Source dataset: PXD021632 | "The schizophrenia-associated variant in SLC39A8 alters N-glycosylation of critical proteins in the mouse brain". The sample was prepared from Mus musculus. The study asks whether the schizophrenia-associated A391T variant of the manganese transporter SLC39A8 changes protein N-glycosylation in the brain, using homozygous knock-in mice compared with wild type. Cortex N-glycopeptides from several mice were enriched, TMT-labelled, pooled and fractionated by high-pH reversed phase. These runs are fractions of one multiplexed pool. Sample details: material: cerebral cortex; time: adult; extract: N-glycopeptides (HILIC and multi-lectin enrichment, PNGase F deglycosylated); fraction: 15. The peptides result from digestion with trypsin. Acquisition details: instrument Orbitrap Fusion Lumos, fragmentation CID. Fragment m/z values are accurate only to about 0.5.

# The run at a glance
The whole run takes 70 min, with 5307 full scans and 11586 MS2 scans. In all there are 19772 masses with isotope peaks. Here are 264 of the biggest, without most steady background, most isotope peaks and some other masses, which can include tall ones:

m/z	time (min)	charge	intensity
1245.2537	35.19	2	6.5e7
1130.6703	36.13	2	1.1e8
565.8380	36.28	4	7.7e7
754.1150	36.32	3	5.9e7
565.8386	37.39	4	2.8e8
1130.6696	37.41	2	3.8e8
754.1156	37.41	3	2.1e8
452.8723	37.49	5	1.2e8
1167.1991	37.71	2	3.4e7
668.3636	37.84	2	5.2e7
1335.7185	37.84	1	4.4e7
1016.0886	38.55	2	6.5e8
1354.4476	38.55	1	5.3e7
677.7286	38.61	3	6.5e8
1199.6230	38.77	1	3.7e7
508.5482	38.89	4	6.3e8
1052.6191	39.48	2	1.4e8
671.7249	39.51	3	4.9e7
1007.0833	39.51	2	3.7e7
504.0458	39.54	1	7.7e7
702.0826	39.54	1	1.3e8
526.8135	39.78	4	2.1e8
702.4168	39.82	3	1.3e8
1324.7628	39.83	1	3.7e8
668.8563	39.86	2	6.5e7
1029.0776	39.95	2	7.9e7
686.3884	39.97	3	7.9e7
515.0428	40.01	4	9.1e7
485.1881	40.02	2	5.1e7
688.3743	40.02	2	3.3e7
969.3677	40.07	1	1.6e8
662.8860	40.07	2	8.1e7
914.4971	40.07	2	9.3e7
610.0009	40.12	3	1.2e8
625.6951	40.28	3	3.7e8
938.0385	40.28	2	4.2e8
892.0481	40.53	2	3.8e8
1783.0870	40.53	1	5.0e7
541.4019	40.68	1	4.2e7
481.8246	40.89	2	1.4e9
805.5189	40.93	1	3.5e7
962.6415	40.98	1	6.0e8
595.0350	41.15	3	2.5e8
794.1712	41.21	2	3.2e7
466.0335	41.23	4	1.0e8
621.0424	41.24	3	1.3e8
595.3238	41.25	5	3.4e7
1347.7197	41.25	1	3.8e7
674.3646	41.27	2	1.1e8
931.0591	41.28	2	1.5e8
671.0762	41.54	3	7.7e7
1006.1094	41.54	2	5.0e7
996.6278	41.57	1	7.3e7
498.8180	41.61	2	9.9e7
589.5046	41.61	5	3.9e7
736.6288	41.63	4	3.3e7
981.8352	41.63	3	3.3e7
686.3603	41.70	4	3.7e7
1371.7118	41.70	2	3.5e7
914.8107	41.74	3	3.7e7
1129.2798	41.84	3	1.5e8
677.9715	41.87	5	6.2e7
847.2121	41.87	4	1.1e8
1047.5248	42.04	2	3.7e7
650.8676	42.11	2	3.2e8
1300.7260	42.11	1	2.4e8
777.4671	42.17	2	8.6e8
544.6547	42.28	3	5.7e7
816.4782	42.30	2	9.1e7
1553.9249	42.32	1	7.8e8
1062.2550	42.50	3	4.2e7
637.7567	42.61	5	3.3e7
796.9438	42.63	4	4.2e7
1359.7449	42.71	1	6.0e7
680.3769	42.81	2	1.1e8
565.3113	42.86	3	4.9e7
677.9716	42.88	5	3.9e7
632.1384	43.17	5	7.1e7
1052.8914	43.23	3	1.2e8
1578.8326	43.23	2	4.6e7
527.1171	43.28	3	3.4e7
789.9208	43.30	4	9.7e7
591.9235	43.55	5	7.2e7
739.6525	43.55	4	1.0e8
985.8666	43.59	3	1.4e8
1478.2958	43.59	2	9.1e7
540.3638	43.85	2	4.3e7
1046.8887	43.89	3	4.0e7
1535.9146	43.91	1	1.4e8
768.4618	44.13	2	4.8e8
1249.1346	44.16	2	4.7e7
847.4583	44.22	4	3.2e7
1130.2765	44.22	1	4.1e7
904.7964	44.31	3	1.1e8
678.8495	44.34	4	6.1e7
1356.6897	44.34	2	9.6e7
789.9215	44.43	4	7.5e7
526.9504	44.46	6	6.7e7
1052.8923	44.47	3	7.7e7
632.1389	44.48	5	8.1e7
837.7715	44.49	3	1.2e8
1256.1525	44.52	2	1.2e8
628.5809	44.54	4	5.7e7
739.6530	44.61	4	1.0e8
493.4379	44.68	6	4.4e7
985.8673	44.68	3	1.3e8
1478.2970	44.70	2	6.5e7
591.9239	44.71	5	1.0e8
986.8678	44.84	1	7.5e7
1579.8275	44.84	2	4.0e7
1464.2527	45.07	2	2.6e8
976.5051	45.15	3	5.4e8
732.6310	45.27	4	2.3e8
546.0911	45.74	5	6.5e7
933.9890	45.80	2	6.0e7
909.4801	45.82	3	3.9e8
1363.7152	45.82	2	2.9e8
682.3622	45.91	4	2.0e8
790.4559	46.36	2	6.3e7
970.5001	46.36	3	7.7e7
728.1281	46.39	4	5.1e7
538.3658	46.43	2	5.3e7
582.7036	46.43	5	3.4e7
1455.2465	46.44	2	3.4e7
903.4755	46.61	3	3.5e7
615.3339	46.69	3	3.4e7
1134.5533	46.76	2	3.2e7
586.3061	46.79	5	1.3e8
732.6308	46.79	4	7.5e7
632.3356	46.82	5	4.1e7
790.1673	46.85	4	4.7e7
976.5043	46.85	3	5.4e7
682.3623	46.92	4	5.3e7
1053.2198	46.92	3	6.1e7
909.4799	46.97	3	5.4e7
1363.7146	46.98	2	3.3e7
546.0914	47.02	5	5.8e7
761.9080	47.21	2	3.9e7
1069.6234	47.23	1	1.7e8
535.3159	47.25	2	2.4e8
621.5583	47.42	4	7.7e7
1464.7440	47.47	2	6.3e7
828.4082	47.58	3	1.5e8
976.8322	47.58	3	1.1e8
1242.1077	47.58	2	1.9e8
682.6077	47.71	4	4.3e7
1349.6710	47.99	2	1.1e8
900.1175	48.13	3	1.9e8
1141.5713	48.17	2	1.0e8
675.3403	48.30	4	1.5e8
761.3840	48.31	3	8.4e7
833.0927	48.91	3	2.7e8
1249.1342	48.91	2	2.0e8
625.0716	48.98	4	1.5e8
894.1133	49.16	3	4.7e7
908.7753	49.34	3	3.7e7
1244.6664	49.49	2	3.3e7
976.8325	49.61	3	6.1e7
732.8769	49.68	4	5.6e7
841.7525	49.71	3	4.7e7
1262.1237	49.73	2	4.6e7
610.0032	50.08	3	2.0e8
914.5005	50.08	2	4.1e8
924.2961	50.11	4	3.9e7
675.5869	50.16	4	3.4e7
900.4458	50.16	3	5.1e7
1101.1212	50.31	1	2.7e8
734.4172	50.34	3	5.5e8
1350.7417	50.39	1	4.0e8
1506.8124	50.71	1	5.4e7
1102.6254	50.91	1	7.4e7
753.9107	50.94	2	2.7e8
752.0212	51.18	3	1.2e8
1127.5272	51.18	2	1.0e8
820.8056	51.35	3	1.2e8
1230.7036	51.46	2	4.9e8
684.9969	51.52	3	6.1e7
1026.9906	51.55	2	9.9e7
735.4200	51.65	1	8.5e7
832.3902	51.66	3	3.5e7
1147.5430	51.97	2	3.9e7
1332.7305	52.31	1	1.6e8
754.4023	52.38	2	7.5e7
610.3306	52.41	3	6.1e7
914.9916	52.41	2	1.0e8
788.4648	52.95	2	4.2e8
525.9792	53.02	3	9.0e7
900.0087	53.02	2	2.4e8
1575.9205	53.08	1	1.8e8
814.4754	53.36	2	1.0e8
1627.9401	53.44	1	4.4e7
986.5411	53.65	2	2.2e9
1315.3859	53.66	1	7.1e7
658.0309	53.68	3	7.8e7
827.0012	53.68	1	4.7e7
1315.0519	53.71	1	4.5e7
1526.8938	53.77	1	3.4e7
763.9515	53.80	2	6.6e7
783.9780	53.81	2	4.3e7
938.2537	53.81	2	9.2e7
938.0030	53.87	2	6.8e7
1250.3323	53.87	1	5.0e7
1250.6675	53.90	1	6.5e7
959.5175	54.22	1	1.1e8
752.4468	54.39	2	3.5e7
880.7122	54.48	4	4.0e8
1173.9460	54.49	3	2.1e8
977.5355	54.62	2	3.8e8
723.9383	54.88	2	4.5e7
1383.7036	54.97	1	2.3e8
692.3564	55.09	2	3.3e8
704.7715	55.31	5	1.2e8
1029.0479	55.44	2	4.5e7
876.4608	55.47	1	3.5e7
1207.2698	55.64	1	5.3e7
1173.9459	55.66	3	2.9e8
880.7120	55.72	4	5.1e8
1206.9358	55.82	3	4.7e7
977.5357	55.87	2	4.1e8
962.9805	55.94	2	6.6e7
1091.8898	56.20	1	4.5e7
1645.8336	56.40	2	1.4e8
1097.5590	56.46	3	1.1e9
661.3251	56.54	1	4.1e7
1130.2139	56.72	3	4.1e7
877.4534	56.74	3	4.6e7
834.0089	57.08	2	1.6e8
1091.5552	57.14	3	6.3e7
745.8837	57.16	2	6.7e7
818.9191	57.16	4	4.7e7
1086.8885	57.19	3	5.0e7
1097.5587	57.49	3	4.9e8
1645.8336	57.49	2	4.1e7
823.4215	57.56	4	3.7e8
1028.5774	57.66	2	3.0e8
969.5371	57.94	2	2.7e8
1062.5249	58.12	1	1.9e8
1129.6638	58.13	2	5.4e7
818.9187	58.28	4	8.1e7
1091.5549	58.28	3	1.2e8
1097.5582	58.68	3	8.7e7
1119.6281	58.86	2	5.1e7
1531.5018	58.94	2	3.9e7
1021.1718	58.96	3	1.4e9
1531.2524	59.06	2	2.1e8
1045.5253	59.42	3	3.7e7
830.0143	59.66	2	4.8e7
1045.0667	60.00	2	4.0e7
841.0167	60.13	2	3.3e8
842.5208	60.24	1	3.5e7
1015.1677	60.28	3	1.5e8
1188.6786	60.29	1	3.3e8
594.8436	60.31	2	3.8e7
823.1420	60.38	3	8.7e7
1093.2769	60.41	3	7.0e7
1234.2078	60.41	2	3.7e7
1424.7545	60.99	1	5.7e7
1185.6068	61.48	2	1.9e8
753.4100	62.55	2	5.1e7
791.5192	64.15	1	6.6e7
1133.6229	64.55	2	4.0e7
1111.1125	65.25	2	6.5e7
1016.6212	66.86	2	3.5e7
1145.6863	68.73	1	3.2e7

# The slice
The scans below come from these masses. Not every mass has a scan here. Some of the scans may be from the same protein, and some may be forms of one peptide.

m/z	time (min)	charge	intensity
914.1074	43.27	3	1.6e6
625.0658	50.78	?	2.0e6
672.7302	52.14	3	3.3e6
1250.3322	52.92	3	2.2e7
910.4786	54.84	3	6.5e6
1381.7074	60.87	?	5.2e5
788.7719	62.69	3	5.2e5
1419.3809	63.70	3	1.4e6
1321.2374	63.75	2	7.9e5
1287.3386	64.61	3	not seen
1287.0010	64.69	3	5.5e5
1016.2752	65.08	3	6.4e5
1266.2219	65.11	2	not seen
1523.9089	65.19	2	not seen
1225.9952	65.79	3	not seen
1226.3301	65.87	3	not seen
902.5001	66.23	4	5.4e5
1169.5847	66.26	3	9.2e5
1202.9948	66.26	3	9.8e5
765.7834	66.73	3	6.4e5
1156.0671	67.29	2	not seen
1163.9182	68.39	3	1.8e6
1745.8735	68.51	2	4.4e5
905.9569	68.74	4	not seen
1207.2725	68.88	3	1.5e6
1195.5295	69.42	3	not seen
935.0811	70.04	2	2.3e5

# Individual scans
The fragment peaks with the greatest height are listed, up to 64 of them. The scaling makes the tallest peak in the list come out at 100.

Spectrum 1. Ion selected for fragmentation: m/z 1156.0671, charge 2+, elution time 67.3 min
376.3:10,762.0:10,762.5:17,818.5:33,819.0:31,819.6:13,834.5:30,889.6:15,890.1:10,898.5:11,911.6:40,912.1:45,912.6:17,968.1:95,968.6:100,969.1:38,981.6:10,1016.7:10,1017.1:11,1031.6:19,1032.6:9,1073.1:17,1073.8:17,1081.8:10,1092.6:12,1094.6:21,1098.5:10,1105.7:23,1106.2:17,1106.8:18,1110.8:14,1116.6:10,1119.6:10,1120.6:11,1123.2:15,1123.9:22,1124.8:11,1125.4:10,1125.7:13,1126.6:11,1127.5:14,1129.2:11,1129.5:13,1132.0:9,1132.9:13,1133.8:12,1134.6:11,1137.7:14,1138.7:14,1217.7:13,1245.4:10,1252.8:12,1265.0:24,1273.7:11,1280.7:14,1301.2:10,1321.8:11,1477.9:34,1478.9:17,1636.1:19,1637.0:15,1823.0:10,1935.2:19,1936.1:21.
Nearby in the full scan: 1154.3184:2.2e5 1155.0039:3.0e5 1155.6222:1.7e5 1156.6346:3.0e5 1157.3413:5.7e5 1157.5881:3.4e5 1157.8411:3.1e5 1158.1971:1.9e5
Call: [+229.1629]-SPSMSDFLWGLENSGWLR
Posterior probability: 60%
Not ruled out: n/a
Peaks accounted for: 1031.6 y9 | 1217.7 y10 | 1477.9 y12 | 834.5 b6 | 981.6 b7 | 1094.6 b8 | 1280.7 b9 | 1032.6 y9 M+1 | 1478.9 y12 M+1

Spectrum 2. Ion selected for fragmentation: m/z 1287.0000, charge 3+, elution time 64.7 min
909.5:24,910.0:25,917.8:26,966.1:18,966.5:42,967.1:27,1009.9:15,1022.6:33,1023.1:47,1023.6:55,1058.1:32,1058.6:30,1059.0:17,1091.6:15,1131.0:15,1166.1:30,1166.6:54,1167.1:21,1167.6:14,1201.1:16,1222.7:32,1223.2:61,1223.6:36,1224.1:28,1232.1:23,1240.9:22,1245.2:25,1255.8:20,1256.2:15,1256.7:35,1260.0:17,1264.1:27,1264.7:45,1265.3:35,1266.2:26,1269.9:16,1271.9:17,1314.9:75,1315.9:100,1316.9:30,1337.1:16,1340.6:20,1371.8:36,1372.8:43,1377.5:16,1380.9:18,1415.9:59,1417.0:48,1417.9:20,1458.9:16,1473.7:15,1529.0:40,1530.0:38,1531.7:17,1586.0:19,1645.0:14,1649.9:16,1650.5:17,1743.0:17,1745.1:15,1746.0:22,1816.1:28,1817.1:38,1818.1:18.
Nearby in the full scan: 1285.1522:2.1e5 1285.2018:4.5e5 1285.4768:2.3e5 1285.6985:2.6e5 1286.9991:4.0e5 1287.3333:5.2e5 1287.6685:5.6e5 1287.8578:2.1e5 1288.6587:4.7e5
Call: [+229.1629]-IC[+57.0215]TLVHTAMDSPM[+15.9949]DLIATN[+0.9840]ITPTEALLQWK[+229.1629]
Posterior probability: 45%
Not ruled out: [+229.1629]-IC[+57.0215]TLVHTAM[+15.9949]DSPMDLIATN[+0.9840]ITPTEALLQWK[+229.1629] [10%]
The peaks do not settle the modification site.
Peaks accounted for (top candidate): 1314.9 y9 | 1415.9 y10 | 1529.0 y11 | 1745.1 y13 | 1816.1 y14 | 1256.7 b9 | 1371.8 b10 | 1458.9 b11 | 909.5 b14^2+ | 966.1 b15^2+ | 1022.6 b16^2+ | 1058.1 b17^2+ | 1166.1 b19^2+ | 1222.7 b20^2+ | 1417.0 y10 M+1 | 1530.0 y11 M+1 | 1817.1 y14 M+1

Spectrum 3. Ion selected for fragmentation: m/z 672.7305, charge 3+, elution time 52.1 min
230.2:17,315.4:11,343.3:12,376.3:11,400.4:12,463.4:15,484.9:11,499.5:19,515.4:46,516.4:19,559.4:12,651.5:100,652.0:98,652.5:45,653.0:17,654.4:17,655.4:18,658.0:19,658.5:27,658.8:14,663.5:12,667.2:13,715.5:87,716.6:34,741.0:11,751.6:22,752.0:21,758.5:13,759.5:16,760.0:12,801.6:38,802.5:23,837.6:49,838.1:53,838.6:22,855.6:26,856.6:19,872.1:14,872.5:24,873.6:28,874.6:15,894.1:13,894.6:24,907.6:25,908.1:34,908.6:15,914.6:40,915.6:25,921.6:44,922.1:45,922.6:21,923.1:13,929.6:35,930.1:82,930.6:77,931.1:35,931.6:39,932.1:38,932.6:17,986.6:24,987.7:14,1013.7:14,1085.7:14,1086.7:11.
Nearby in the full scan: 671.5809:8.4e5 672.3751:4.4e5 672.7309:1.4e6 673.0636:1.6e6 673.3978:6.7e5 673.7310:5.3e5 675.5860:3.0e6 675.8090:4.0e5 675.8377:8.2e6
Call: [+229.1629]-LGVTN[+0.9840]ASLVLFRPGSVR
Posterior probability: 98%
Not ruled out: n/a
Peaks accounted for: 515.4 y5 | 651.5 y12^2+ | 759.5 y14^2+ | 837.6 y16^2+ | 343.3 b1 | 400.4 b2 | 499.5 b3 | 715.5 b5 | 873.6 b7 | 986.6 b8 | 1085.7 b9 | 751.6 b12^2+ | 872.1 b15^2+ | 921.6 b16^2+ | 654.4 y6-NH3 | 1013.7 y9-NH3 | 855.6 b7-H2O | 484.9 b8-H2O^2+ | 315.4 a1 | 758.5 a6 | 516.4 y5 M+1 | 716.6 b5 M+1 | 874.6 b7 M+1 | 987.7 b8 M+1 | 1086.7 b9 M+1

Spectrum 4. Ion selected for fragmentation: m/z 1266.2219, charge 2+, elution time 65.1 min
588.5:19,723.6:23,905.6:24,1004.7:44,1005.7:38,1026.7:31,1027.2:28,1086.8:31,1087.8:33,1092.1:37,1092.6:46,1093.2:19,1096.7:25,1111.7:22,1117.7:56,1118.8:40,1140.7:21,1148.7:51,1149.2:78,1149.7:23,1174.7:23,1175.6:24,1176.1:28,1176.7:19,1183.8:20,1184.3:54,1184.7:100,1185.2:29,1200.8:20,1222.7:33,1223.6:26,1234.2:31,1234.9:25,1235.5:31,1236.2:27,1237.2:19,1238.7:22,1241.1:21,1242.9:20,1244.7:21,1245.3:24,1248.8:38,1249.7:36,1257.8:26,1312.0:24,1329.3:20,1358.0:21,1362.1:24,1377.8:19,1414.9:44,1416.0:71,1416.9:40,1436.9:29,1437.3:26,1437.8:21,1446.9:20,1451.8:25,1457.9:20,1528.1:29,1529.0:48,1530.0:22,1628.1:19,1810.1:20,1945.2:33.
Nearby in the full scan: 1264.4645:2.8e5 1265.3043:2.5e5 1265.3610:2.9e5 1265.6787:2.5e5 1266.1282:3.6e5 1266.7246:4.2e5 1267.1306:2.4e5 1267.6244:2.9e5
Call: [+229.1629]-TGVTGPYVLGTGLSLYFLSK[+229.1629]
Posterior probability: 90%
Not ruled out: n/a
Peaks accounted for: 723.6 y4 | 1086.8 y7 | 1358.0 y10 | 1414.9 y11 | 1528.1 y12 | 588.5 b4 | 905.6 b7 | 1004.7 b8 | 1117.7 b9 | 1174.7 b10 | 1628.1 b15-H2O | 1118.8 b9 M+1

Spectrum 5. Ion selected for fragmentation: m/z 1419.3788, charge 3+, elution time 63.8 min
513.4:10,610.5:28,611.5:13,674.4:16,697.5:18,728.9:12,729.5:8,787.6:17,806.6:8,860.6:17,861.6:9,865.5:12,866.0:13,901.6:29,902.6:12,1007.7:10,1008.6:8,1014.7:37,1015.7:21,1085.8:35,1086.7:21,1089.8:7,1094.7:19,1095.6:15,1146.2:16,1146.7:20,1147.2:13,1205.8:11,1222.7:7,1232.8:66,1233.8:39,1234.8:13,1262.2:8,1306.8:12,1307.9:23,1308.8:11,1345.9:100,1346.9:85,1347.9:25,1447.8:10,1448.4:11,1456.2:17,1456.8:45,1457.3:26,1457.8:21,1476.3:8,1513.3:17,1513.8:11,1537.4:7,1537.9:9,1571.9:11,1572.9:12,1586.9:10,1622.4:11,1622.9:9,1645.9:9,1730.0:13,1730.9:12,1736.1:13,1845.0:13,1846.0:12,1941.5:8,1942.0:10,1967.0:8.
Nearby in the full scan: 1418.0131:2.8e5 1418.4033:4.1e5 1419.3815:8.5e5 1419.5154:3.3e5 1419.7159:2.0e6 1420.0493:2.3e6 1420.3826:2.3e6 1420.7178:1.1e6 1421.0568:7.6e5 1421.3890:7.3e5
Call: [+229.1629]-TLTEINIAFLPYESQVYSLDSADSFQSFYSPHK[+229.1629]
Posterior probability: 99%
Not ruled out: n/a
Peaks accounted for: 513.4 y2 | 610.5 y3 | 697.5 y4 | 860.6 y5 | 1007.7 y6 | 1094.7 y7 | 1222.7 y8 | 1456.8 y10 | 728.9 y10^2+ | 1571.9 y11 | 1730.0 y13 | 865.5 y13^2+ | 1845.0 y14 | 1456.2 y23^2+ | 674.4 b4 | 787.6 b5 | 901.6 b6 | 1014.7 b7 | 1085.8 b8 | 1232.8 b9 | 1345.9 b10 | 1307.9 b21^2+ | 1205.8 y8-NH3 | 611.5 y3 M+1 | 861.6 y5 M+1 | 902.6 b6 M+1 | 1008.6 y6 M+1 | 1015.7 b7 M+1 | 1086.7 b8 M+1 | 1095.6 y7 M+1 | 1233.8 b9 M+1 | 1346.9 b10 M+1 | 1572.9 y11 M+1 | 1730.9 y13 M+1 | 1846.0 y14 M+1

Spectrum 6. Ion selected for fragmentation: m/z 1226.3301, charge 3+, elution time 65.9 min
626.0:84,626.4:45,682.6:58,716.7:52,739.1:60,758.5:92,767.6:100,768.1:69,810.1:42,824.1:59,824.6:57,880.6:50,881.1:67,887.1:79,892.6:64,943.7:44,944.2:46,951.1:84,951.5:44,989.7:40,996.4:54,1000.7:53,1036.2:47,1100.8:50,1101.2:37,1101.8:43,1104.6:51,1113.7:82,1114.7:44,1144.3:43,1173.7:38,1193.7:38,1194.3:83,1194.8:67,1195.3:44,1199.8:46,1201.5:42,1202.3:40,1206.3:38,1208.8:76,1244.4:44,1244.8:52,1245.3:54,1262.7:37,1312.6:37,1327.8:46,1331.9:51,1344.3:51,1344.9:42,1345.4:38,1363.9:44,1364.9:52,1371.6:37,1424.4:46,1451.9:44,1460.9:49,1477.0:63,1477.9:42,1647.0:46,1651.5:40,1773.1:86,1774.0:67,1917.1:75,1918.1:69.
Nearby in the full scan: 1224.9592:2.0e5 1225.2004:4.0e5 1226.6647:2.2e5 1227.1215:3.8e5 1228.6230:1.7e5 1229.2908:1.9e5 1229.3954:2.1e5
Call: [+229.1629]-HYLDQLNHILGILGSPSQEDLN[+0.9840]C[+57.0215]IINLK[+229.1629]
Posterior probability: 35%
Not ruled out: [+229.1629]-HYLDQLNHILGILGSPSQEDLNC[+57.0215]IINLK[+229.1629] with an M+1 precursor [30%]; [+229.1629]-HYLDQLN[+0.9840]HILGILGSPSQEDLNC[+57.0215]IINLK[+229.1629] [15%]; [+229.1629]-HYLDQLNHILGILGSPSQ[+0.9840]EDLNC[+57.0215]IINLK[+229.1629] [5%]
Peaks accounted for (top candidate): 716.7 y4 | 989.7 y6 | 1774.0 y13 | 1101.2 y18^2+ | 758.5 b4 | 1113.7 b7 | 626.0 b8^2+ | 1363.9 b9 | 682.6 b9^2+ | 739.1 b10^2+ | 767.6 b11^2+ | 1647.0 b12 | 824.1 b12^2+ | 880.6 b13^2+ | 1344.9 b22^2+ | 1651.5 b27^2+ | 1199.8 y8-H2O | 1104.6 y27^3+ or y7 | 1114.7 b7 M+1

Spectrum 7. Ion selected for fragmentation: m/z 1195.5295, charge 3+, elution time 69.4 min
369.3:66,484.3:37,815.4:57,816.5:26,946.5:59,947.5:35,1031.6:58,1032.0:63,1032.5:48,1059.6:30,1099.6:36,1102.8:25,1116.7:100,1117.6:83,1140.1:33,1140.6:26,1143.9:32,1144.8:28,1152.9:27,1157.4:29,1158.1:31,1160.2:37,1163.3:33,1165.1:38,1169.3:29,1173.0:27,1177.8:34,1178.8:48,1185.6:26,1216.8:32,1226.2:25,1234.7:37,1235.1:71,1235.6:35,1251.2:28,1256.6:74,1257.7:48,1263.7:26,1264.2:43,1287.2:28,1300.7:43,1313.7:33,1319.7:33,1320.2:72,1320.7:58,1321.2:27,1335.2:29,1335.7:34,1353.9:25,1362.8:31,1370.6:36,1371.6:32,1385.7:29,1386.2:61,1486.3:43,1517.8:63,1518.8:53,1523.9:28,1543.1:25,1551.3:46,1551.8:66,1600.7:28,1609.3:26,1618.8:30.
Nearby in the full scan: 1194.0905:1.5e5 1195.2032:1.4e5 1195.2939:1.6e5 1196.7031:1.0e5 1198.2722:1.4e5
Call: [+229.1629]-GFAFDC[+57.0215]DDVNFTTDN[+0.9840]LC[+57.0215]FVGLMSMIDPPR
Posterior probability: 55%
Not ruled out: [+229.1629]-GFAFDC[+57.0215]DDVN[+0.9840]FTTDNLC[+57.0215]FVGLMSMIDPPR [25%]
The peaks do not settle the modification site.
Peaks accounted for (top candidate): 369.3 y3 | 484.3 y4 | 815.4 y7 | 946.5 y8 | 1059.6 y9 | 1116.7 y10 | 1362.8 y12 | 1165.1 y20^2+ | 1157.4 b8 | 1256.6 b9 | 1370.6 b10 | 1517.8 b11 | 1618.8 b12 | 1032.0 b16^2+ | 1185.6 b18^2+ | 1235.1 b19^2+ | 1263.7 b20^2+ | 1320.2 b21^2+ | 1385.7 b22^2+ | 1551.3 b25^2+ | 1140.6 b8-NH3 | 1600.7 b12-H2O | 1226.2 b19-H2O^2+ | 816.5 y7 M+1 | 947.5 y8 M+1 | 1117.6 y10 M+1 | 1257.7 b9 M+1 | 1371.6 b10 M+1 | 1518.8 b11 M+1

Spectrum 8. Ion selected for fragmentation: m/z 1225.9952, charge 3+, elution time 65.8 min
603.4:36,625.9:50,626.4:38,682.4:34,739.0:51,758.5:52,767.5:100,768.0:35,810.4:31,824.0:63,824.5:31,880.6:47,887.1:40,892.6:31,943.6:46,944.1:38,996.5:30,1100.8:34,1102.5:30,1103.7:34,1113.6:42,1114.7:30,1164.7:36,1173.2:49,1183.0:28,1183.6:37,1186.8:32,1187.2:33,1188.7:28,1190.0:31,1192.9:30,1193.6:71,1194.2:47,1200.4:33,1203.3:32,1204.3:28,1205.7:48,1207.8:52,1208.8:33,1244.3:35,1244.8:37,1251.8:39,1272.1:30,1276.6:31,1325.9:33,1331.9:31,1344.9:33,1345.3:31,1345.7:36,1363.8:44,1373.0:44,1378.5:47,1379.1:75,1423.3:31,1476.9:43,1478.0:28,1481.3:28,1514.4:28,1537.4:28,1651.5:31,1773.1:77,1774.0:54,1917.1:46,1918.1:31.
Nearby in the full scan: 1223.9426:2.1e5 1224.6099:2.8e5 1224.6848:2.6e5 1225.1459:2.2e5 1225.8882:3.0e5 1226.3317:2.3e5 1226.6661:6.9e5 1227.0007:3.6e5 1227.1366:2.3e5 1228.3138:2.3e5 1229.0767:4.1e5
Call: [+229.1629]-HYLDQLNHILGILGSPSQEDLNC[+57.0215]IINLK[+229.1629]
Posterior probability: 90%
Not ruled out: n/a
Peaks accounted for: 603.4 y3 | 1103.7 y7 | 1331.9 y9 | 1773.1 y13 | 1917.1 y15 | 1100.8 y18^2+ | 758.5 b4 | 1113.6 b7 | 625.9 b8^2+ | 1363.8 b9 | 682.4 b9^2+ | 1476.9 b10 | 739.0 b10^2+ | 767.5 b11^2+ | 824.0 b12^2+ | 880.6 b13^2+ | 1173.2 b19^2+ | 1537.4 b25^2+ | 1114.7 b7 M+1 | 1478.0 b10 M+1 | 1774.0 y13 M+1 | 1918.1 y15 M+1

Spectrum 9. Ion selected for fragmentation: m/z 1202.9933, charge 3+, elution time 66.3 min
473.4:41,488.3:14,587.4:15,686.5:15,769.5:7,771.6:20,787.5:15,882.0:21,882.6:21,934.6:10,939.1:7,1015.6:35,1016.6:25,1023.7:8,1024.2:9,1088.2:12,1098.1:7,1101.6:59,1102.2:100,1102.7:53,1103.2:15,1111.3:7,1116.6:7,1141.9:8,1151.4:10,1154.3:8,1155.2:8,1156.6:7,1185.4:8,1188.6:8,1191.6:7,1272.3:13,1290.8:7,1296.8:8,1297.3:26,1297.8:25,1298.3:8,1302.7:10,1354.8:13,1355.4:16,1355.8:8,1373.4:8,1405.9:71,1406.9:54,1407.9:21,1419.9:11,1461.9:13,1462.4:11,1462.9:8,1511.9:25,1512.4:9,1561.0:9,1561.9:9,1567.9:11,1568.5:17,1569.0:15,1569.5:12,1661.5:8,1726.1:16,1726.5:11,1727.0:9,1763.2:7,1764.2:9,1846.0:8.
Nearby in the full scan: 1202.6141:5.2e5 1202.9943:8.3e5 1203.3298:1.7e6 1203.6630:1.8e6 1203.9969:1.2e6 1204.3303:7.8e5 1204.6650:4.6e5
Call: [+229.1629]-EEVVTIDTWMQGLLK[+229.1629]PTC[+57.0215]LYGQLPK[+229.1629]
Posterior probability: 99%
Not ruled out: n/a
Peaks accounted for: 473.4 y2 | 771.6 y5 | 934.6 y6 | 1405.9 y10 | 1763.2 y11 | 882.0 y11^2+ | 1023.7 y14^2+ | 1296.8 y18^2+ | 488.3 b2 | 587.4 b3 | 686.5 b4 | 787.5 b5 | 1015.6 b7 | 1116.6 b8 | 1302.7 b9 | 1101.6 b15^2+ | 1567.9 b23^2+ | 1290.8 y9-H2O | 882.6 b6-H2O | 1191.6 b17-H2O^2+ | 1016.6 b7 M+1 | 1406.9 y10 M+1 | 1764.2 y11 M+1

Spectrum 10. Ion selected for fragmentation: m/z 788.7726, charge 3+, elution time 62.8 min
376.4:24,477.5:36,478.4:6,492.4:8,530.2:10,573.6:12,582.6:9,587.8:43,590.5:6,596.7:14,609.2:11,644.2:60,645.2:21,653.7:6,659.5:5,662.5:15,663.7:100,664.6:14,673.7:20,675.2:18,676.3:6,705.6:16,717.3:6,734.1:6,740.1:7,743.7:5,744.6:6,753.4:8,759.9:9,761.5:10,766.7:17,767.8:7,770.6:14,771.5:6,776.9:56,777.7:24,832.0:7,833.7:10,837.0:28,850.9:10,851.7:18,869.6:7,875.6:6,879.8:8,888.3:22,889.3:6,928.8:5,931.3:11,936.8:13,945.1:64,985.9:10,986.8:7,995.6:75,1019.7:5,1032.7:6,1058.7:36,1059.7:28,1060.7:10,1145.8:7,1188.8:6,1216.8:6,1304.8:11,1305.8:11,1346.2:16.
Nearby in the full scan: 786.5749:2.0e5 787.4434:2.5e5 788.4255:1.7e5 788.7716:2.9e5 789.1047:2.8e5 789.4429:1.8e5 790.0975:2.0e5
Call: [+229.1629]-LMNAPLYLAEWQN[+0.9840]ITK[+229.1629]
Posterior probability: 85%
Not ruled out: n/a
Peaks accounted for: 376.4 y1 | 477.5 y2 | 590.5 y3 | 705.6 y4 | 833.7 y5 | 1019.7 y6 | 659.5 b4 | 869.6 b6 | 1032.7 b7 | 1145.8 b8 | 573.6 b8^2+ | 1216.8 b9 | 609.2 b9^2+ | 673.7 b10^2+ | 766.7 b11^2+ | 888.3 b13^2+ | 851.7 b6-H2O | 478.4 y2 M+1

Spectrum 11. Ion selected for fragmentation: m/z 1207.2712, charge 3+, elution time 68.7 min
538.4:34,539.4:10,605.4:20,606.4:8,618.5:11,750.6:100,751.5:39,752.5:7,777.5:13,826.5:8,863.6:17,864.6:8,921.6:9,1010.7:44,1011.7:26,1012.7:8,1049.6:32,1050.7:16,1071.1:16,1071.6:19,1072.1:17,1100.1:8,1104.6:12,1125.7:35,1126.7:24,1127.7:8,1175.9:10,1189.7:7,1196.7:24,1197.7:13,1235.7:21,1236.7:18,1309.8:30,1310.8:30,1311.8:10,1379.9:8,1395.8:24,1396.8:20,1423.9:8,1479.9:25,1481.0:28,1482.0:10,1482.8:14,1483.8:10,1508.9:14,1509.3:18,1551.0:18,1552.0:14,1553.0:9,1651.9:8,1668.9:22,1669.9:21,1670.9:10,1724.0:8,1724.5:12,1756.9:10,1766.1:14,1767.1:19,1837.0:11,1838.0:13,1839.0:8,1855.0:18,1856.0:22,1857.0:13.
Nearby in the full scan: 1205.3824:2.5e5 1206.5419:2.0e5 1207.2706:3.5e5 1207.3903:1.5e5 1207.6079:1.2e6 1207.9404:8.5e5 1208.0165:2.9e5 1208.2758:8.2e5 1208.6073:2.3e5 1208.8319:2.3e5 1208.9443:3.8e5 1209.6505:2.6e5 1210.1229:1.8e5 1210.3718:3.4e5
Call: [+229.1629]-FLN[+0.9840]ATGSQWC[+57.0215]SWSVSQAGLLADFIPDHLLR
Posterior probability: 95%
Not ruled out: n/a
Peaks accounted for: 538.4 y4 | 750.6 y6 | 863.6 y7 | 1010.7 y8 | 1125.7 y9 | 1196.7 y10 | 1309.8 y11 | 1479.9 y13 | 1551.0 y14 | 1766.1 y16 | 605.4 b3 | 777.5 b5 | 921.6 b7 | 1049.6 b8 | 1235.7 b9 | 618.5 b9^2+ | 1395.8 b10 | 1482.8 b11 | 1668.9 b12 | 1855.0 b14 | 1071.1 b17^2+ | 1651.9 b12-NH3 | 1837.0 b14-H2O | 539.4 y4 M+1 | 606.4 b3 M+1 | 751.5 y6 M+1 | 864.6 y7 M+1 | 1011.7 y8 M+1 | 1050.7 b8 M+1 | 1126.7 y9 M+1 | 1197.7 y10 M+1 | 1236.7 b9 M+1 | 1310.8 y11 M+1 | 1396.8 b10 M+1 | 1481.0 y13 M+1 | 1483.8 b11 M+1 | 1552.0 y14 M+1 | 1669.9 b12 M+1 | 1856.0 b14 M+1

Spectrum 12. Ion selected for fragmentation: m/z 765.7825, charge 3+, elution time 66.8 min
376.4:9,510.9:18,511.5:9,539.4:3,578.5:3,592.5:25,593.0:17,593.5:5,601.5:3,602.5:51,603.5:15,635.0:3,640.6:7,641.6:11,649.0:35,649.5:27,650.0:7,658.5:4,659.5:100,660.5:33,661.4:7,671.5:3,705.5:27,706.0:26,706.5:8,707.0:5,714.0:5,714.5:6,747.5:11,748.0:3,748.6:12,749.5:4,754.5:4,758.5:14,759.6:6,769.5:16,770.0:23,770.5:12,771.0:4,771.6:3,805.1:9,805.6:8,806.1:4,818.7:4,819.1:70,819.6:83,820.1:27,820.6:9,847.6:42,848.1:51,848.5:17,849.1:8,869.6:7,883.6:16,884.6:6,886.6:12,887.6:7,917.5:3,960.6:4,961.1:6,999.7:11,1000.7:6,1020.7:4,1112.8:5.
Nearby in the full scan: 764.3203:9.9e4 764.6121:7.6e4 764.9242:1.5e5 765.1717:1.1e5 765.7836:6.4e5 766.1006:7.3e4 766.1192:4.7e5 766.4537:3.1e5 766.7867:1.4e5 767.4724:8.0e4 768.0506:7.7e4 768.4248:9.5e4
Call: [+229.1629]-EAIGAVIHYLLQVGPEK[+229.1629]
Posterior probability: 99%
Not ruled out: n/a
Peaks accounted for: 376.4 y1 | 602.5 y3 | 659.5 y4 | 758.5 y5 | 886.6 y6 | 999.7 y7 | 1112.8 y8 | 671.5 b5 | 883.6 b7 | 1020.7 b8 | 510.9 b8^2+ | 592.5 b9^2+ | 649.0 b10^2+ | 705.5 b11^2+ | 769.5 b12^2+ | 819.1 b13^2+ | 847.6 b14^2+ | 869.6 y6-NH3 | 603.5 y3 M+1 | 660.5 y4 M+1 | 759.6 y5 M+1 | 884.6 b7 M+1 | 887.6 y6 M+1 | 1000.7 y7 M+1

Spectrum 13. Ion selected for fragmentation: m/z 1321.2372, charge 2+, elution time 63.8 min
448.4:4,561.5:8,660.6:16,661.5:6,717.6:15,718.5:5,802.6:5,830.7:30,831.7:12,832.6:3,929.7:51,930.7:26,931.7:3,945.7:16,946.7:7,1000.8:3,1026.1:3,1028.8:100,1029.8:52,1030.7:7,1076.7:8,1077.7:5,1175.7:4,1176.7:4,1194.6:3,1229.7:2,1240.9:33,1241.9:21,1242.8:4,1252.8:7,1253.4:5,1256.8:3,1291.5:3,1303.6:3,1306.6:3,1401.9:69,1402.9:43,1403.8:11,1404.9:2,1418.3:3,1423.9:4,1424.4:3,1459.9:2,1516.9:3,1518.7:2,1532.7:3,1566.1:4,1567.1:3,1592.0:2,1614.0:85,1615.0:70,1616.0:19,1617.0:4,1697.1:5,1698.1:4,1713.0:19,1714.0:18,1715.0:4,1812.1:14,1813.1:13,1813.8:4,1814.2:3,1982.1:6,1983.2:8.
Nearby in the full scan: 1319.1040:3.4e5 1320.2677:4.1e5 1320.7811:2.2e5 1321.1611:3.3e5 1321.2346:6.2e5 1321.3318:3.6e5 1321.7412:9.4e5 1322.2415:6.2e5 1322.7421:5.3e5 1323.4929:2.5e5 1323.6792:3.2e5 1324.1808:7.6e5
Call: [+229.1629]-AFLVGIVVPDPEVMPSWAQK[+229.1629]
Posterior probability: 99%
Not ruled out: n/a
Peaks accounted for: 945.7 y6 | 1076.7 y7 | 1175.7 y8 | 1401.9 y10 | 1516.9 y11 | 1614.0 y12 | 1713.0 y13 | 1812.1 y14 | 1982.1 y16 | 448.4 b2 | 561.5 b3 | 660.6 b4 | 717.6 b5 | 830.7 b6 | 929.7 b7 | 1028.8 b8 | 1240.9 b10 | 1566.1 b13 | 1697.1 b14 | 802.6 a6 | 1000.8 a8 | 661.5 b4 M+1 | 718.5 b5 M+1 | 831.7 b6 M+1 | 930.7 b7 M+1 | 946.7 y6 M+1 | 1029.8 b8 M+1 | 1077.7 y7 M+1 | 1241.9 b10 M+1 | 1402.9 y10 M+1 | 1567.1 b13 M+1 | 1615.0 y12 M+1 | 1698.1 b14 M+1 | 1714.0 y13 M+1 | 1813.1 y14 M+1 | 1983.2 y16 M+1

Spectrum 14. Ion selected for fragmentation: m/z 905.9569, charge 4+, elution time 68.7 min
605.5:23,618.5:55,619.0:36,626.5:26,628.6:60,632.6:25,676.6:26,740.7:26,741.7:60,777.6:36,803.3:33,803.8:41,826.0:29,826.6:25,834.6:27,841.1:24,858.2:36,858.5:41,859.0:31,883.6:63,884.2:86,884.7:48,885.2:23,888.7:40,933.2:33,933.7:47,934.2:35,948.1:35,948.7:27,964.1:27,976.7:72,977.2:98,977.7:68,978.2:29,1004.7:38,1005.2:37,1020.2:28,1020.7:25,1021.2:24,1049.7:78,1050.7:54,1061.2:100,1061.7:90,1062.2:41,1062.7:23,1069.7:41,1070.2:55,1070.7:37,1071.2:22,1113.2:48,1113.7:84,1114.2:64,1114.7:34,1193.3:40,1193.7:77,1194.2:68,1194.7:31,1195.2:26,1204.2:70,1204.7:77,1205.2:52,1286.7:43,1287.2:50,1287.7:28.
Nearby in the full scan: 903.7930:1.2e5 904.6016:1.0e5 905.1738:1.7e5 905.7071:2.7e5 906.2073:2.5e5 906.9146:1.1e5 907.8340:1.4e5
Call: [+229.1629]-FLN[+0.9840]ATGSQWC[+57.0215]SWSVSQAGLLADFIPDHLLR with an M+1 precursor
Posterior probability: 70%
Not ruled out: n/a
Peaks accounted for: 740.7 y13^2+ | 883.6 y16^2+ | 933.2 y17^2+ | 976.7 y18^2+ | 1069.7 y19^2+ | 1113.2 y20^2+ | 1193.3 y21^2+ | 948.7 y25^3+ | 605.5 b3 | 676.6 b4 | 834.6 b6 | 1049.7 b8 | 1050.7 b8 M+1

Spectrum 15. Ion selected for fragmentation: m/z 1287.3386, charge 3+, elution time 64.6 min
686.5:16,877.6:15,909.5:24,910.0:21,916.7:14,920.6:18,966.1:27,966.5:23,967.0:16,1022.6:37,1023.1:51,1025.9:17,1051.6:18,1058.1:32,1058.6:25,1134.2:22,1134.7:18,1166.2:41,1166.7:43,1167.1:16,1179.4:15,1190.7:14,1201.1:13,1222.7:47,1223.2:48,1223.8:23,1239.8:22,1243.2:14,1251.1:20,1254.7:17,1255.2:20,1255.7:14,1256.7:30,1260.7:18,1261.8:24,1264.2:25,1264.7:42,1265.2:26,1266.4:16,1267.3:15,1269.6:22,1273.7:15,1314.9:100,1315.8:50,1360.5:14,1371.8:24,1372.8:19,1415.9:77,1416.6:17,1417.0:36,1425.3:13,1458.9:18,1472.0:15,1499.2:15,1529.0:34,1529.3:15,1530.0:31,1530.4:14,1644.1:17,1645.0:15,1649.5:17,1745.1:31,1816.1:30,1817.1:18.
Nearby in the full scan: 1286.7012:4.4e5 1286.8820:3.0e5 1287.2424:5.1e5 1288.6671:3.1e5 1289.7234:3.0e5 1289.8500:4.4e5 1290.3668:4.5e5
Call: [+229.1629]-IC[+57.0215]TLVHTAMDSPM[+15.9949]DLIATN[+0.9840]ITPTEALLQWK[+229.1629] with an M+1 precursor
Posterior probability: 85%
Not ruled out: n/a
Peaks accounted for: 916.7 y5 | 1314.9 y9 | 1415.9 y10 | 1529.0 y11 | 1644.1 y12 | 1745.1 y13 | 1816.1 y14 | 1201.1 y19^2+ | 1256.7 b9 | 1371.8 b10 | 686.5 b10^2+ | 1458.9 b11 | 909.5 b14^2+ | 966.1 b15^2+ | 1022.6 b16^2+ | 1058.1 b17^2+ | 1166.2 b19^2+ | 1222.7 b20^2+ | 1649.5 b28^2+ | 1264.2 b21-H2O^2+ | 1315.8 y9 M+1 | 1372.8 b10 M+1 | 1645.0 y12 M+1 | 1817.1 y14 M+1

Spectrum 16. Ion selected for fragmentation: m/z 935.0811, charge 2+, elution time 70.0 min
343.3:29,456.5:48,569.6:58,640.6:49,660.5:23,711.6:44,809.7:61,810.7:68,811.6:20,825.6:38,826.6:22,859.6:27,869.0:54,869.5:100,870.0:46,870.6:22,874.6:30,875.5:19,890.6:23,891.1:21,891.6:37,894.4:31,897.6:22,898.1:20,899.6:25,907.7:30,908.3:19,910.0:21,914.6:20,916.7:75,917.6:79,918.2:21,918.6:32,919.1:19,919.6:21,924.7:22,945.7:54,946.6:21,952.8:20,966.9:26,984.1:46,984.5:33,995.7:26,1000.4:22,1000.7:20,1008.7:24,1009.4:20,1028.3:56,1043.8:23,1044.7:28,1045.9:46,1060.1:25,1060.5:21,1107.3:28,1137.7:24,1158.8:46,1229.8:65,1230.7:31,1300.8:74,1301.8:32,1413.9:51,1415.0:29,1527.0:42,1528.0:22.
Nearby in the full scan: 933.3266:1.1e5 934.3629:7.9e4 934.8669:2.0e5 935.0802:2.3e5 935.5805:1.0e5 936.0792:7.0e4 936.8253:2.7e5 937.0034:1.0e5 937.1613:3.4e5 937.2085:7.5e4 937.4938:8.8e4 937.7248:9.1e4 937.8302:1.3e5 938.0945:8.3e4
Call: [+229.1629]-LLLAANVATLGLLMAR
Posterior probability: 99%
Not ruled out: n/a
Peaks accounted for: 660.5 y6 | 874.6 y8 | 945.7 y9 | 1044.7 y10 | 1158.8 y11 | 1229.8 y12 | 1300.8 y13 | 1413.9 y14 | 1527.0 y15 | 343.3 b1 | 456.5 b2 | 569.6 b3 | 640.6 b4 | 711.6 b5 | 825.6 b6 | 924.7 b7 | 995.7 b8 | 907.7 b7-NH3 | 826.6 b6 M+1 | 875.5 y8 M+1 | 946.6 y9 M+1 | 1230.7 y12 M+1 | 1301.8 y13 M+1 | 1415.0 y14 M+1 | 1528.0 y15 M+1

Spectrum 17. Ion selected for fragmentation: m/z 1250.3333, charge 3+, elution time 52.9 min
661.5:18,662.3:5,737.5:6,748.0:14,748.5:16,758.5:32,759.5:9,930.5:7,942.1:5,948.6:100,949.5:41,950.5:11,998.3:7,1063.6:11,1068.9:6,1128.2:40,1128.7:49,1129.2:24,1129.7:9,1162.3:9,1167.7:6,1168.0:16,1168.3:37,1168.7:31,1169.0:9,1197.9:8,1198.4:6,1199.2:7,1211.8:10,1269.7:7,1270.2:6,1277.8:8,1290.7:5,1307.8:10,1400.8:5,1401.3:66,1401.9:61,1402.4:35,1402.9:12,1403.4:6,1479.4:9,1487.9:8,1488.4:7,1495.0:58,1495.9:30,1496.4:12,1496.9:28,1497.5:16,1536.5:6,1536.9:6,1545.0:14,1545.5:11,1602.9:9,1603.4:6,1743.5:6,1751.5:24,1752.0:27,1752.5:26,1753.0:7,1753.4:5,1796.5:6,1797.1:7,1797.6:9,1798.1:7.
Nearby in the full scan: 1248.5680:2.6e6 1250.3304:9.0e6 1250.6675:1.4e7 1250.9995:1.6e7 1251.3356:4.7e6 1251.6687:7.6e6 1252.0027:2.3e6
Call: [+229.1629]-QIDIGGGVVVNITQEDYDSN[+0.9840]HFK[+229.1629]AQALK[+229.1629] with an M+1 precursor
Posterior probability: 45%
Not ruled out: [+229.1629]-QIDIGGGVVVN[+0.9840]ITQEDYDSN[+0.9840]HFK[+229.1629]AQALK[+229.1629] [15%]; [+229.1629]-QIDIGGGVVVNITQ[+0.9840]EDYDSN[+0.9840]HFK[+229.1629]AQALK[+229.1629] [5%]
Peaks accounted for (top candidate): 1401.3 y8 | 758.5 y9^2+ | 1602.9 y10 | 1068.9 b9 | 1168.0 b10 | 1487.9 y23-H2O^2+ | 1307.8 b22-H2O^2+

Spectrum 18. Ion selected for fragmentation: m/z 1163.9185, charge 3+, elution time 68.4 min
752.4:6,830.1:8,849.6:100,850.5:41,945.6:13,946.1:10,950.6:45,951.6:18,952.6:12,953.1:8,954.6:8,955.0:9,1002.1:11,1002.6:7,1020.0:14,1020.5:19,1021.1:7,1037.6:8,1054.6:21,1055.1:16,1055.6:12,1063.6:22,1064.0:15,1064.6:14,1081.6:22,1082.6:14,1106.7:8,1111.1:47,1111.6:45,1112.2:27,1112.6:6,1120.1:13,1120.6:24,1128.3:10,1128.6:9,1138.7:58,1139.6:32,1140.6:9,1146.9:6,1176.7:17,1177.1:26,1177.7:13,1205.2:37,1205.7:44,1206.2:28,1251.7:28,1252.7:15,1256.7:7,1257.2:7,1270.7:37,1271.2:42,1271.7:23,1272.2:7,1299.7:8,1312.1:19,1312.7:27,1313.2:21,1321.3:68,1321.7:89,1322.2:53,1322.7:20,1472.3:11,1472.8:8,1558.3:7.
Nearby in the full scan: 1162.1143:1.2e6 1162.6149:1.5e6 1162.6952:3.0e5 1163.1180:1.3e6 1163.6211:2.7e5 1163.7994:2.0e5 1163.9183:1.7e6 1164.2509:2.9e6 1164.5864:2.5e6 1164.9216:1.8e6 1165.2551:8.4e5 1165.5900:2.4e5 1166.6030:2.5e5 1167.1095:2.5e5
Call: [+229.1629]-GVFHGIENFINEASYMSILGMTPGFGDK[+229.1629]
Posterior probability: 90%
Not ruled out: n/a
Peaks accounted for: 752.4 y5 | 849.6 y6 | 950.6 y7 | 1081.6 y8 | 1138.7 y9 | 1251.7 y10 | 954.6 b15^2+ | 1020.0 b16^2+ | 1120.1 b18^2+ | 1176.7 b19^2+ | 1205.2 b20^2+ | 1270.7 b21^2+ | 1321.3 b22^2+ | 945.6 b15-H2O^2+ | 1054.6 b17-H2O^2+ | 1111.1 b18-H2O^2+ | 1063.6 b17^2+ or y8-H2O | 850.5 y6 M+1 | 1082.6 y8 M+1 | 1139.6 y9 M+1 | 1252.7 y10 M+1

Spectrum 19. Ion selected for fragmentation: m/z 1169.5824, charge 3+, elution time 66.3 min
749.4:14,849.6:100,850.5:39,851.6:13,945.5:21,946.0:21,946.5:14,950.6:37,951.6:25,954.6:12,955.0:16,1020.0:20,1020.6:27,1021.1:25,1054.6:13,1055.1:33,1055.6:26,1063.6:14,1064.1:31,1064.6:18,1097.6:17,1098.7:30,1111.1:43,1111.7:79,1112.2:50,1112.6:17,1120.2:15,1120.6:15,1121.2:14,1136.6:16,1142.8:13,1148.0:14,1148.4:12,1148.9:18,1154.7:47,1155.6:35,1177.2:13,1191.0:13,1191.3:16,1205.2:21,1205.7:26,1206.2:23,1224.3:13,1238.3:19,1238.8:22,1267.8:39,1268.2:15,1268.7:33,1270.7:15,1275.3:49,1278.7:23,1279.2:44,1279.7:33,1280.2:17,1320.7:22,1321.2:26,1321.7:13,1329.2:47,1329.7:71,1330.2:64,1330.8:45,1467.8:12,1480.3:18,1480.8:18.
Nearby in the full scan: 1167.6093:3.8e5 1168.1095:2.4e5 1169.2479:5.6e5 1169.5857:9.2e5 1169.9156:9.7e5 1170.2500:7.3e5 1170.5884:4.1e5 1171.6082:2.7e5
Call: [+229.1629]-GVFHGIENFIN[+0.9840]EASYMSILGM[+15.9949]TPGFGDK[+229.1629]
Posterior probability: 40%
Not ruled out: [+229.1629]-GVFHGIEN[+0.9840]FINEASYMSILGM[+15.9949]TPGFGDK[+229.1629] [35%]; [+229.1629]-GVFHGIENFINEASYMSILGM[+15.9949]TPGFGDK[+229.1629] with an M+1 precursor [5%]
Peaks accounted for (top candidate): 849.6 y6 | 950.6 y7 | 1097.6 y8 | 1154.7 y9 | 1267.8 y10 | 1467.8 y12 | 955.0 b15^2+ | 1020.6 b16^2+ | 1064.1 b17^2+ | 1120.6 b18^2+ | 1177.2 b19^2+ | 1205.7 b20^2+ | 1279.2 b21^2+ | 1329.7 b22^2+ | 1480.3 b25^2+ | 1136.6 y9-H2O | 850.5 y6 M+1 | 951.6 y7 M+1 | 1155.6 y9 M+1

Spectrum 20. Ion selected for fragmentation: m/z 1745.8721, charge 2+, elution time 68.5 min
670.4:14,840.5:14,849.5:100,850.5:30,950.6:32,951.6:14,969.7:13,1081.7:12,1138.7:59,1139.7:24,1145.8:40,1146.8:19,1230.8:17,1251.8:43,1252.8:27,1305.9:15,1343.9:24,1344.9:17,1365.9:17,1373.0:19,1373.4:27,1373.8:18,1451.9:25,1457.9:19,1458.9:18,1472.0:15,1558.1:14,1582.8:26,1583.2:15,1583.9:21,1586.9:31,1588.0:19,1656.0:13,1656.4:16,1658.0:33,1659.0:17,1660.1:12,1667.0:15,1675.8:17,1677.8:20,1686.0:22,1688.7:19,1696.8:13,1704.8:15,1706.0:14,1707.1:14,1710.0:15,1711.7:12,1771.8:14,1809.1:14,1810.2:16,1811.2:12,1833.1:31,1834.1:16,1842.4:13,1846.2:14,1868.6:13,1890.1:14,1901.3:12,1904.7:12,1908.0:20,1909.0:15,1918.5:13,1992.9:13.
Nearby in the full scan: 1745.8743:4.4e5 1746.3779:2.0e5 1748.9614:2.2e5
Call: [+229.1629]-GVFHGIENFIN[+0.9840]EASYMSILGMTPGFGDK[+229.1629]
Posterior probability: 40%
Not ruled out: [+229.1629]-GVFHGIENFINEASYMSILGMTPGFGDK[+229.1629] with an M+1 precursor [40%]; [+229.1629]-GVFHGIEN[+0.9840]FINEASYMSILGMTPGFGDK[+229.1629] [10%]
Either deamidation, or the instrument picked a heavier isotope.
Peaks accounted for (top candidate): 849.5 y6 | 950.6 y7 | 1081.7 y8 | 1138.7 y9 | 1251.8 y10 | 1451.9 y12 | 1582.8 y13 | 1833.1 y15 | 670.4 b4 | 840.5 b6 | 969.7 b7 | 1230.8 b9 | 1343.9 b10 | 1458.9 b11 | 1659.0 b13 | 850.5 y6 M+1 | 1139.7 y9 M+1 | 1252.8 y10 M+1 | 1344.9 b10 M+1 | 1660.1 b13 M+1 | 1834.1 y15 M+1

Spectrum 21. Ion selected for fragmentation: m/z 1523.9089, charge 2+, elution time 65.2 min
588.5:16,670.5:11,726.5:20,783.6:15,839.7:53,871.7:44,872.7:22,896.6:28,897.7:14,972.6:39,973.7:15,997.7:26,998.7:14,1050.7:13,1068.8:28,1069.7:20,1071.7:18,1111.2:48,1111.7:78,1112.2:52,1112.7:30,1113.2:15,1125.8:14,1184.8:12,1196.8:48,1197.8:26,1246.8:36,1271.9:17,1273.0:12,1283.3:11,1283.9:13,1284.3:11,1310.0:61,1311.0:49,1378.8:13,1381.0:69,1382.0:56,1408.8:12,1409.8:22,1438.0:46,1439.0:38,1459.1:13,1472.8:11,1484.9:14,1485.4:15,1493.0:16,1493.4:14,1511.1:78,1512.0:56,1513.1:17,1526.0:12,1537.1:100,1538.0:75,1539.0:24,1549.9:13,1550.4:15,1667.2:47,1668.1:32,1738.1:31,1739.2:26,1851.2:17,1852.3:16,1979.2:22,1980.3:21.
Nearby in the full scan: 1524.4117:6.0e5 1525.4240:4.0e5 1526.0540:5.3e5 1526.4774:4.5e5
Call: [+229.1629]-VGGINLLTAGALAGVPAASLVTPADVIK[+229.1629]
Posterior probability: 99%
Not ruled out: n/a
Peaks accounted for: 588.5 y3 | 871.7 y6 | 972.6 y7 | 1071.7 y8 | 1184.8 y9 | 1271.9 y10 | 1511.1 y13 | 1667.2 y15 | 1738.1 y16 | 1851.2 y17 | 1979.2 y19 | 670.5 b5 | 783.6 b6 | 896.6 b7 | 997.7 b8 | 1068.8 b9 | 1125.8 b10 | 1196.8 b11 | 1310.0 b12 | 1381.0 b13 | 1438.0 b14 | 1537.1 b15 | 1493.0 y13-H2O | 1050.7 b9-H2O | 872.7 y6 M+1 | 897.7 b7 M+1 | 973.7 y7 M+1 | 998.7 b8 M+1 | 1069.7 b9 M+1 | 1197.8 b11 M+1 | 1273.0 y10 M+1 | 1311.0 b12 M+1 | 1382.0 b13 M+1 | 1439.0 b14 M+1 | 1512.0 y13 M+1 | 1538.0 b15 M+1 | 1668.1 y15 M+1 | 1739.2 y16 M+1 | 1852.3 y17 M+1 | 1980.3 y19 M+1

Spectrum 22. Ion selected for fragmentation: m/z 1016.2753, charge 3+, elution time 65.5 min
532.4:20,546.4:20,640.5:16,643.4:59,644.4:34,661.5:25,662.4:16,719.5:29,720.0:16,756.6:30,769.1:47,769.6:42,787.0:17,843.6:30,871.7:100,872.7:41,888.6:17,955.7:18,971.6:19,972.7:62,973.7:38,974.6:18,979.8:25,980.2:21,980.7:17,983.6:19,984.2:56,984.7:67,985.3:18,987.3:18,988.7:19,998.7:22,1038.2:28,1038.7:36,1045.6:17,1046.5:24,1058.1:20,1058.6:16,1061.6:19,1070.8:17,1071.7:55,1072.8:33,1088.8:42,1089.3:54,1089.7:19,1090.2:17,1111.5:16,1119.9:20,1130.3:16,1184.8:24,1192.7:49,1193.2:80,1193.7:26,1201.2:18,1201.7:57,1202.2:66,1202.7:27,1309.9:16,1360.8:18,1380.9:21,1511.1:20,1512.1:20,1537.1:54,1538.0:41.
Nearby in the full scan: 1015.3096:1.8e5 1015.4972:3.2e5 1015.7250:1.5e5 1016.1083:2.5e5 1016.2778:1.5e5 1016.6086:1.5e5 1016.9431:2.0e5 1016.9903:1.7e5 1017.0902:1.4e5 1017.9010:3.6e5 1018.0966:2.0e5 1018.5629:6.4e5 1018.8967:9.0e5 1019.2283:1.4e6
The same neutral mass as scan 21, in a different charge state and at about the same time. Shared peaks include that scan's b12, b13, b15, y6, y7, y8, y9 and y13.
Call: [+229.1629]-VGGINLLTAGALAGVPAASLVTPADVIK[+229.1629]
Posterior probability: 90%
Not ruled out: n/a
Peaks accounted for: 871.7 y6 | 972.7 y7 | 1071.7 y8 | 1184.8 y9 | 1511.1 y13 | 1309.9 b12 | 1380.9 b13 | 719.5 b14^2+ | 1537.1 b15 | 769.1 b15^2+ | 888.6 b18^2+ | 988.7 b20^2+ | 1038.2 b21^2+ | 1088.8 b22^2+ | 955.7 y7-NH3 | 979.8 b8-H2O or b20-H2O^2+ | 872.7 y6 M+1 | 973.7 y7 M+1 | 1072.8 y8 M+1 | 1512.1 y13 M+1 | 1538.0 b15 M+1

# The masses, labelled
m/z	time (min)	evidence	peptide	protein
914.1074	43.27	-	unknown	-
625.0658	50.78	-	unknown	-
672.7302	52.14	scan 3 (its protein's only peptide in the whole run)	[+229.1629]-LGVTN[+0.9840]ASLVLFRPGSVR	Lsamp (rests on one peptide)
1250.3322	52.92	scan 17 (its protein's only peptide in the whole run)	[+229.1629]-QIDIGGGVVVNITQEDYDSN[+0.9840]HFK[+229.1629]AQALK[+229.1629] with an M+1 precursor (only a guess)	Ino80, if the peptide is right (rests on one peptide)
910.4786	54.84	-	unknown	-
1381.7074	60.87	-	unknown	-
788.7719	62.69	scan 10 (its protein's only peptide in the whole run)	[+229.1629]-LMNAPLYLAEWQN[+0.9840]ITK[+229.1629]	Slc3a2 (rests on one peptide)
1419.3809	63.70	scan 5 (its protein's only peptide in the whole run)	[+229.1629]-TLTEINIAFLPYESQVYSLDSADSFQSFYSPHK[+229.1629]	Stxbp1 (rests on one peptide)
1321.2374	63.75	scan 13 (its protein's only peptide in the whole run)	[+229.1629]-AFLVGIVVPDPEVMPSWAQK[+229.1629]	Acsl6 (rests on one peptide)
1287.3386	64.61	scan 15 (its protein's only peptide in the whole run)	[+229.1629]-IC[+57.0215]TLVHTAMDSPM[+15.9949]DLIATN[+0.9840]ITPTEALLQWK[+229.1629] with an M+1 precursor	Tnr (rests on one peptide)
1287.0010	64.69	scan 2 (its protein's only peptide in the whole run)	[+229.1629]-IC[+57.0215]TLVHTAMDSPM[+15.9949]DLIATN[+0.9840]ITPTEALLQWK[+229.1629] (only a guess)	Tnr, if the peptide is right (rests on one peptide)
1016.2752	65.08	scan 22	[+229.1629]-VGGINLLTAGALAGVPAASLVTPADVIK[+229.1629]	Slc25a12
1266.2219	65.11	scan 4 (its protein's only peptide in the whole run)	[+229.1629]-TGVTGPYVLGTGLSLYFLSK[+229.1629]	Atp5pb (rests on one peptide)
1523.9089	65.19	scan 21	[+229.1629]-VGGINLLTAGALAGVPAASLVTPADVIK[+229.1629]	Slc25a12
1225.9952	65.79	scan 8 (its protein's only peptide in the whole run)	[+229.1629]-HYLDQLNHILGILGSPSQEDLNC[+57.0215]IINLK[+229.1629]	Mapk1 (rests on one peptide)
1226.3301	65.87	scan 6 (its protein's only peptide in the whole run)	[+229.1629]-HYLDQLNHILGILGSPSQEDLN[+0.9840]C[+57.0215]IINLK[+229.1629] (modification uncertain)	Mapk1 (rests on one peptide)
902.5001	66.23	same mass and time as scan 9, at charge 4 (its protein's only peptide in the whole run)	[+229.1629]-EEVVTIDTWMQGLLK[+229.1629]PTC[+57.0215]LYGQLPK[+229.1629]	Gstp2 (or a close relative) (rests on one peptide)
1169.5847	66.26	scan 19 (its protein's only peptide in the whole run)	[+229.1629]-GVFHGIENFIN[+0.9840]EASYMSILGM[+15.9949]TPGFGDK[+229.1629] (only a guess)	Glud1, if the peptide is right (rests on one peptide)
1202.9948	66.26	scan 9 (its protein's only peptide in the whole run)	[+229.1629]-EEVVTIDTWMQGLLK[+229.1629]PTC[+57.0215]LYGQLPK[+229.1629]	Gstp2 (or a close relative) (rests on one peptide)
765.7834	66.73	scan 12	[+229.1629]-EAIGAVIHYLLQVGPEK[+229.1629]	Ncdn
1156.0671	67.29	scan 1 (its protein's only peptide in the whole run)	[+229.1629]-SPSMSDFLWGLENSGWLR (uncertain)	Mtmr7, if the peptide is right (rests on one peptide)
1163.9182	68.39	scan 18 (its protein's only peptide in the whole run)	[+229.1629]-GVFHGIENFINEASYMSILGMTPGFGDK[+229.1629]	Glud1 (rests on one peptide)
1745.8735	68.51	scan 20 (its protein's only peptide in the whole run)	[+229.1629]-GVFHGIENFIN[+0.9840]EASYMSILGMTPGFGDK[+229.1629] (uncertain)	Glud1 (rests on one peptide)
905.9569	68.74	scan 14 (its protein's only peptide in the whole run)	[+229.1629]-FLN[+0.9840]ATGSQWC[+57.0215]SWSVSQAGLLADFIPDHLLR with an M+1 precursor (uncertain)	Slc3a2, if the peptide is right (rests on one peptide)
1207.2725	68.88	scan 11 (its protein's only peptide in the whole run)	[+229.1629]-FLN[+0.9840]ATGSQWC[+57.0215]SWSVSQAGLLADFIPDHLLR	Slc3a2 (rests on one peptide)
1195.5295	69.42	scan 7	[+229.1629]-GFAFDC[+57.0215]DDVNFTTDN[+0.9840]LC[+57.0215]FVGLMSMIDPPR (uncertain)	Atp1a3, if the peptide is right
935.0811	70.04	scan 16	[+229.1629]-LLLAANVATLGLLMAR	Ncdn

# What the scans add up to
- Scans 10 and 11: 2 peptides of Amino acid transporter heavy chain SLC3A2 (Slc3a2, P10852). These scans cover residues 247-262 and 316-345 of its 526 residues. Scan 14 may belong here too.
- Scans 12 and 16: 2 peptides of Neurochondrin (Ncdn, Q9Z0E0). These scans cover residues 370-386 and 563-578 of its 729 residues.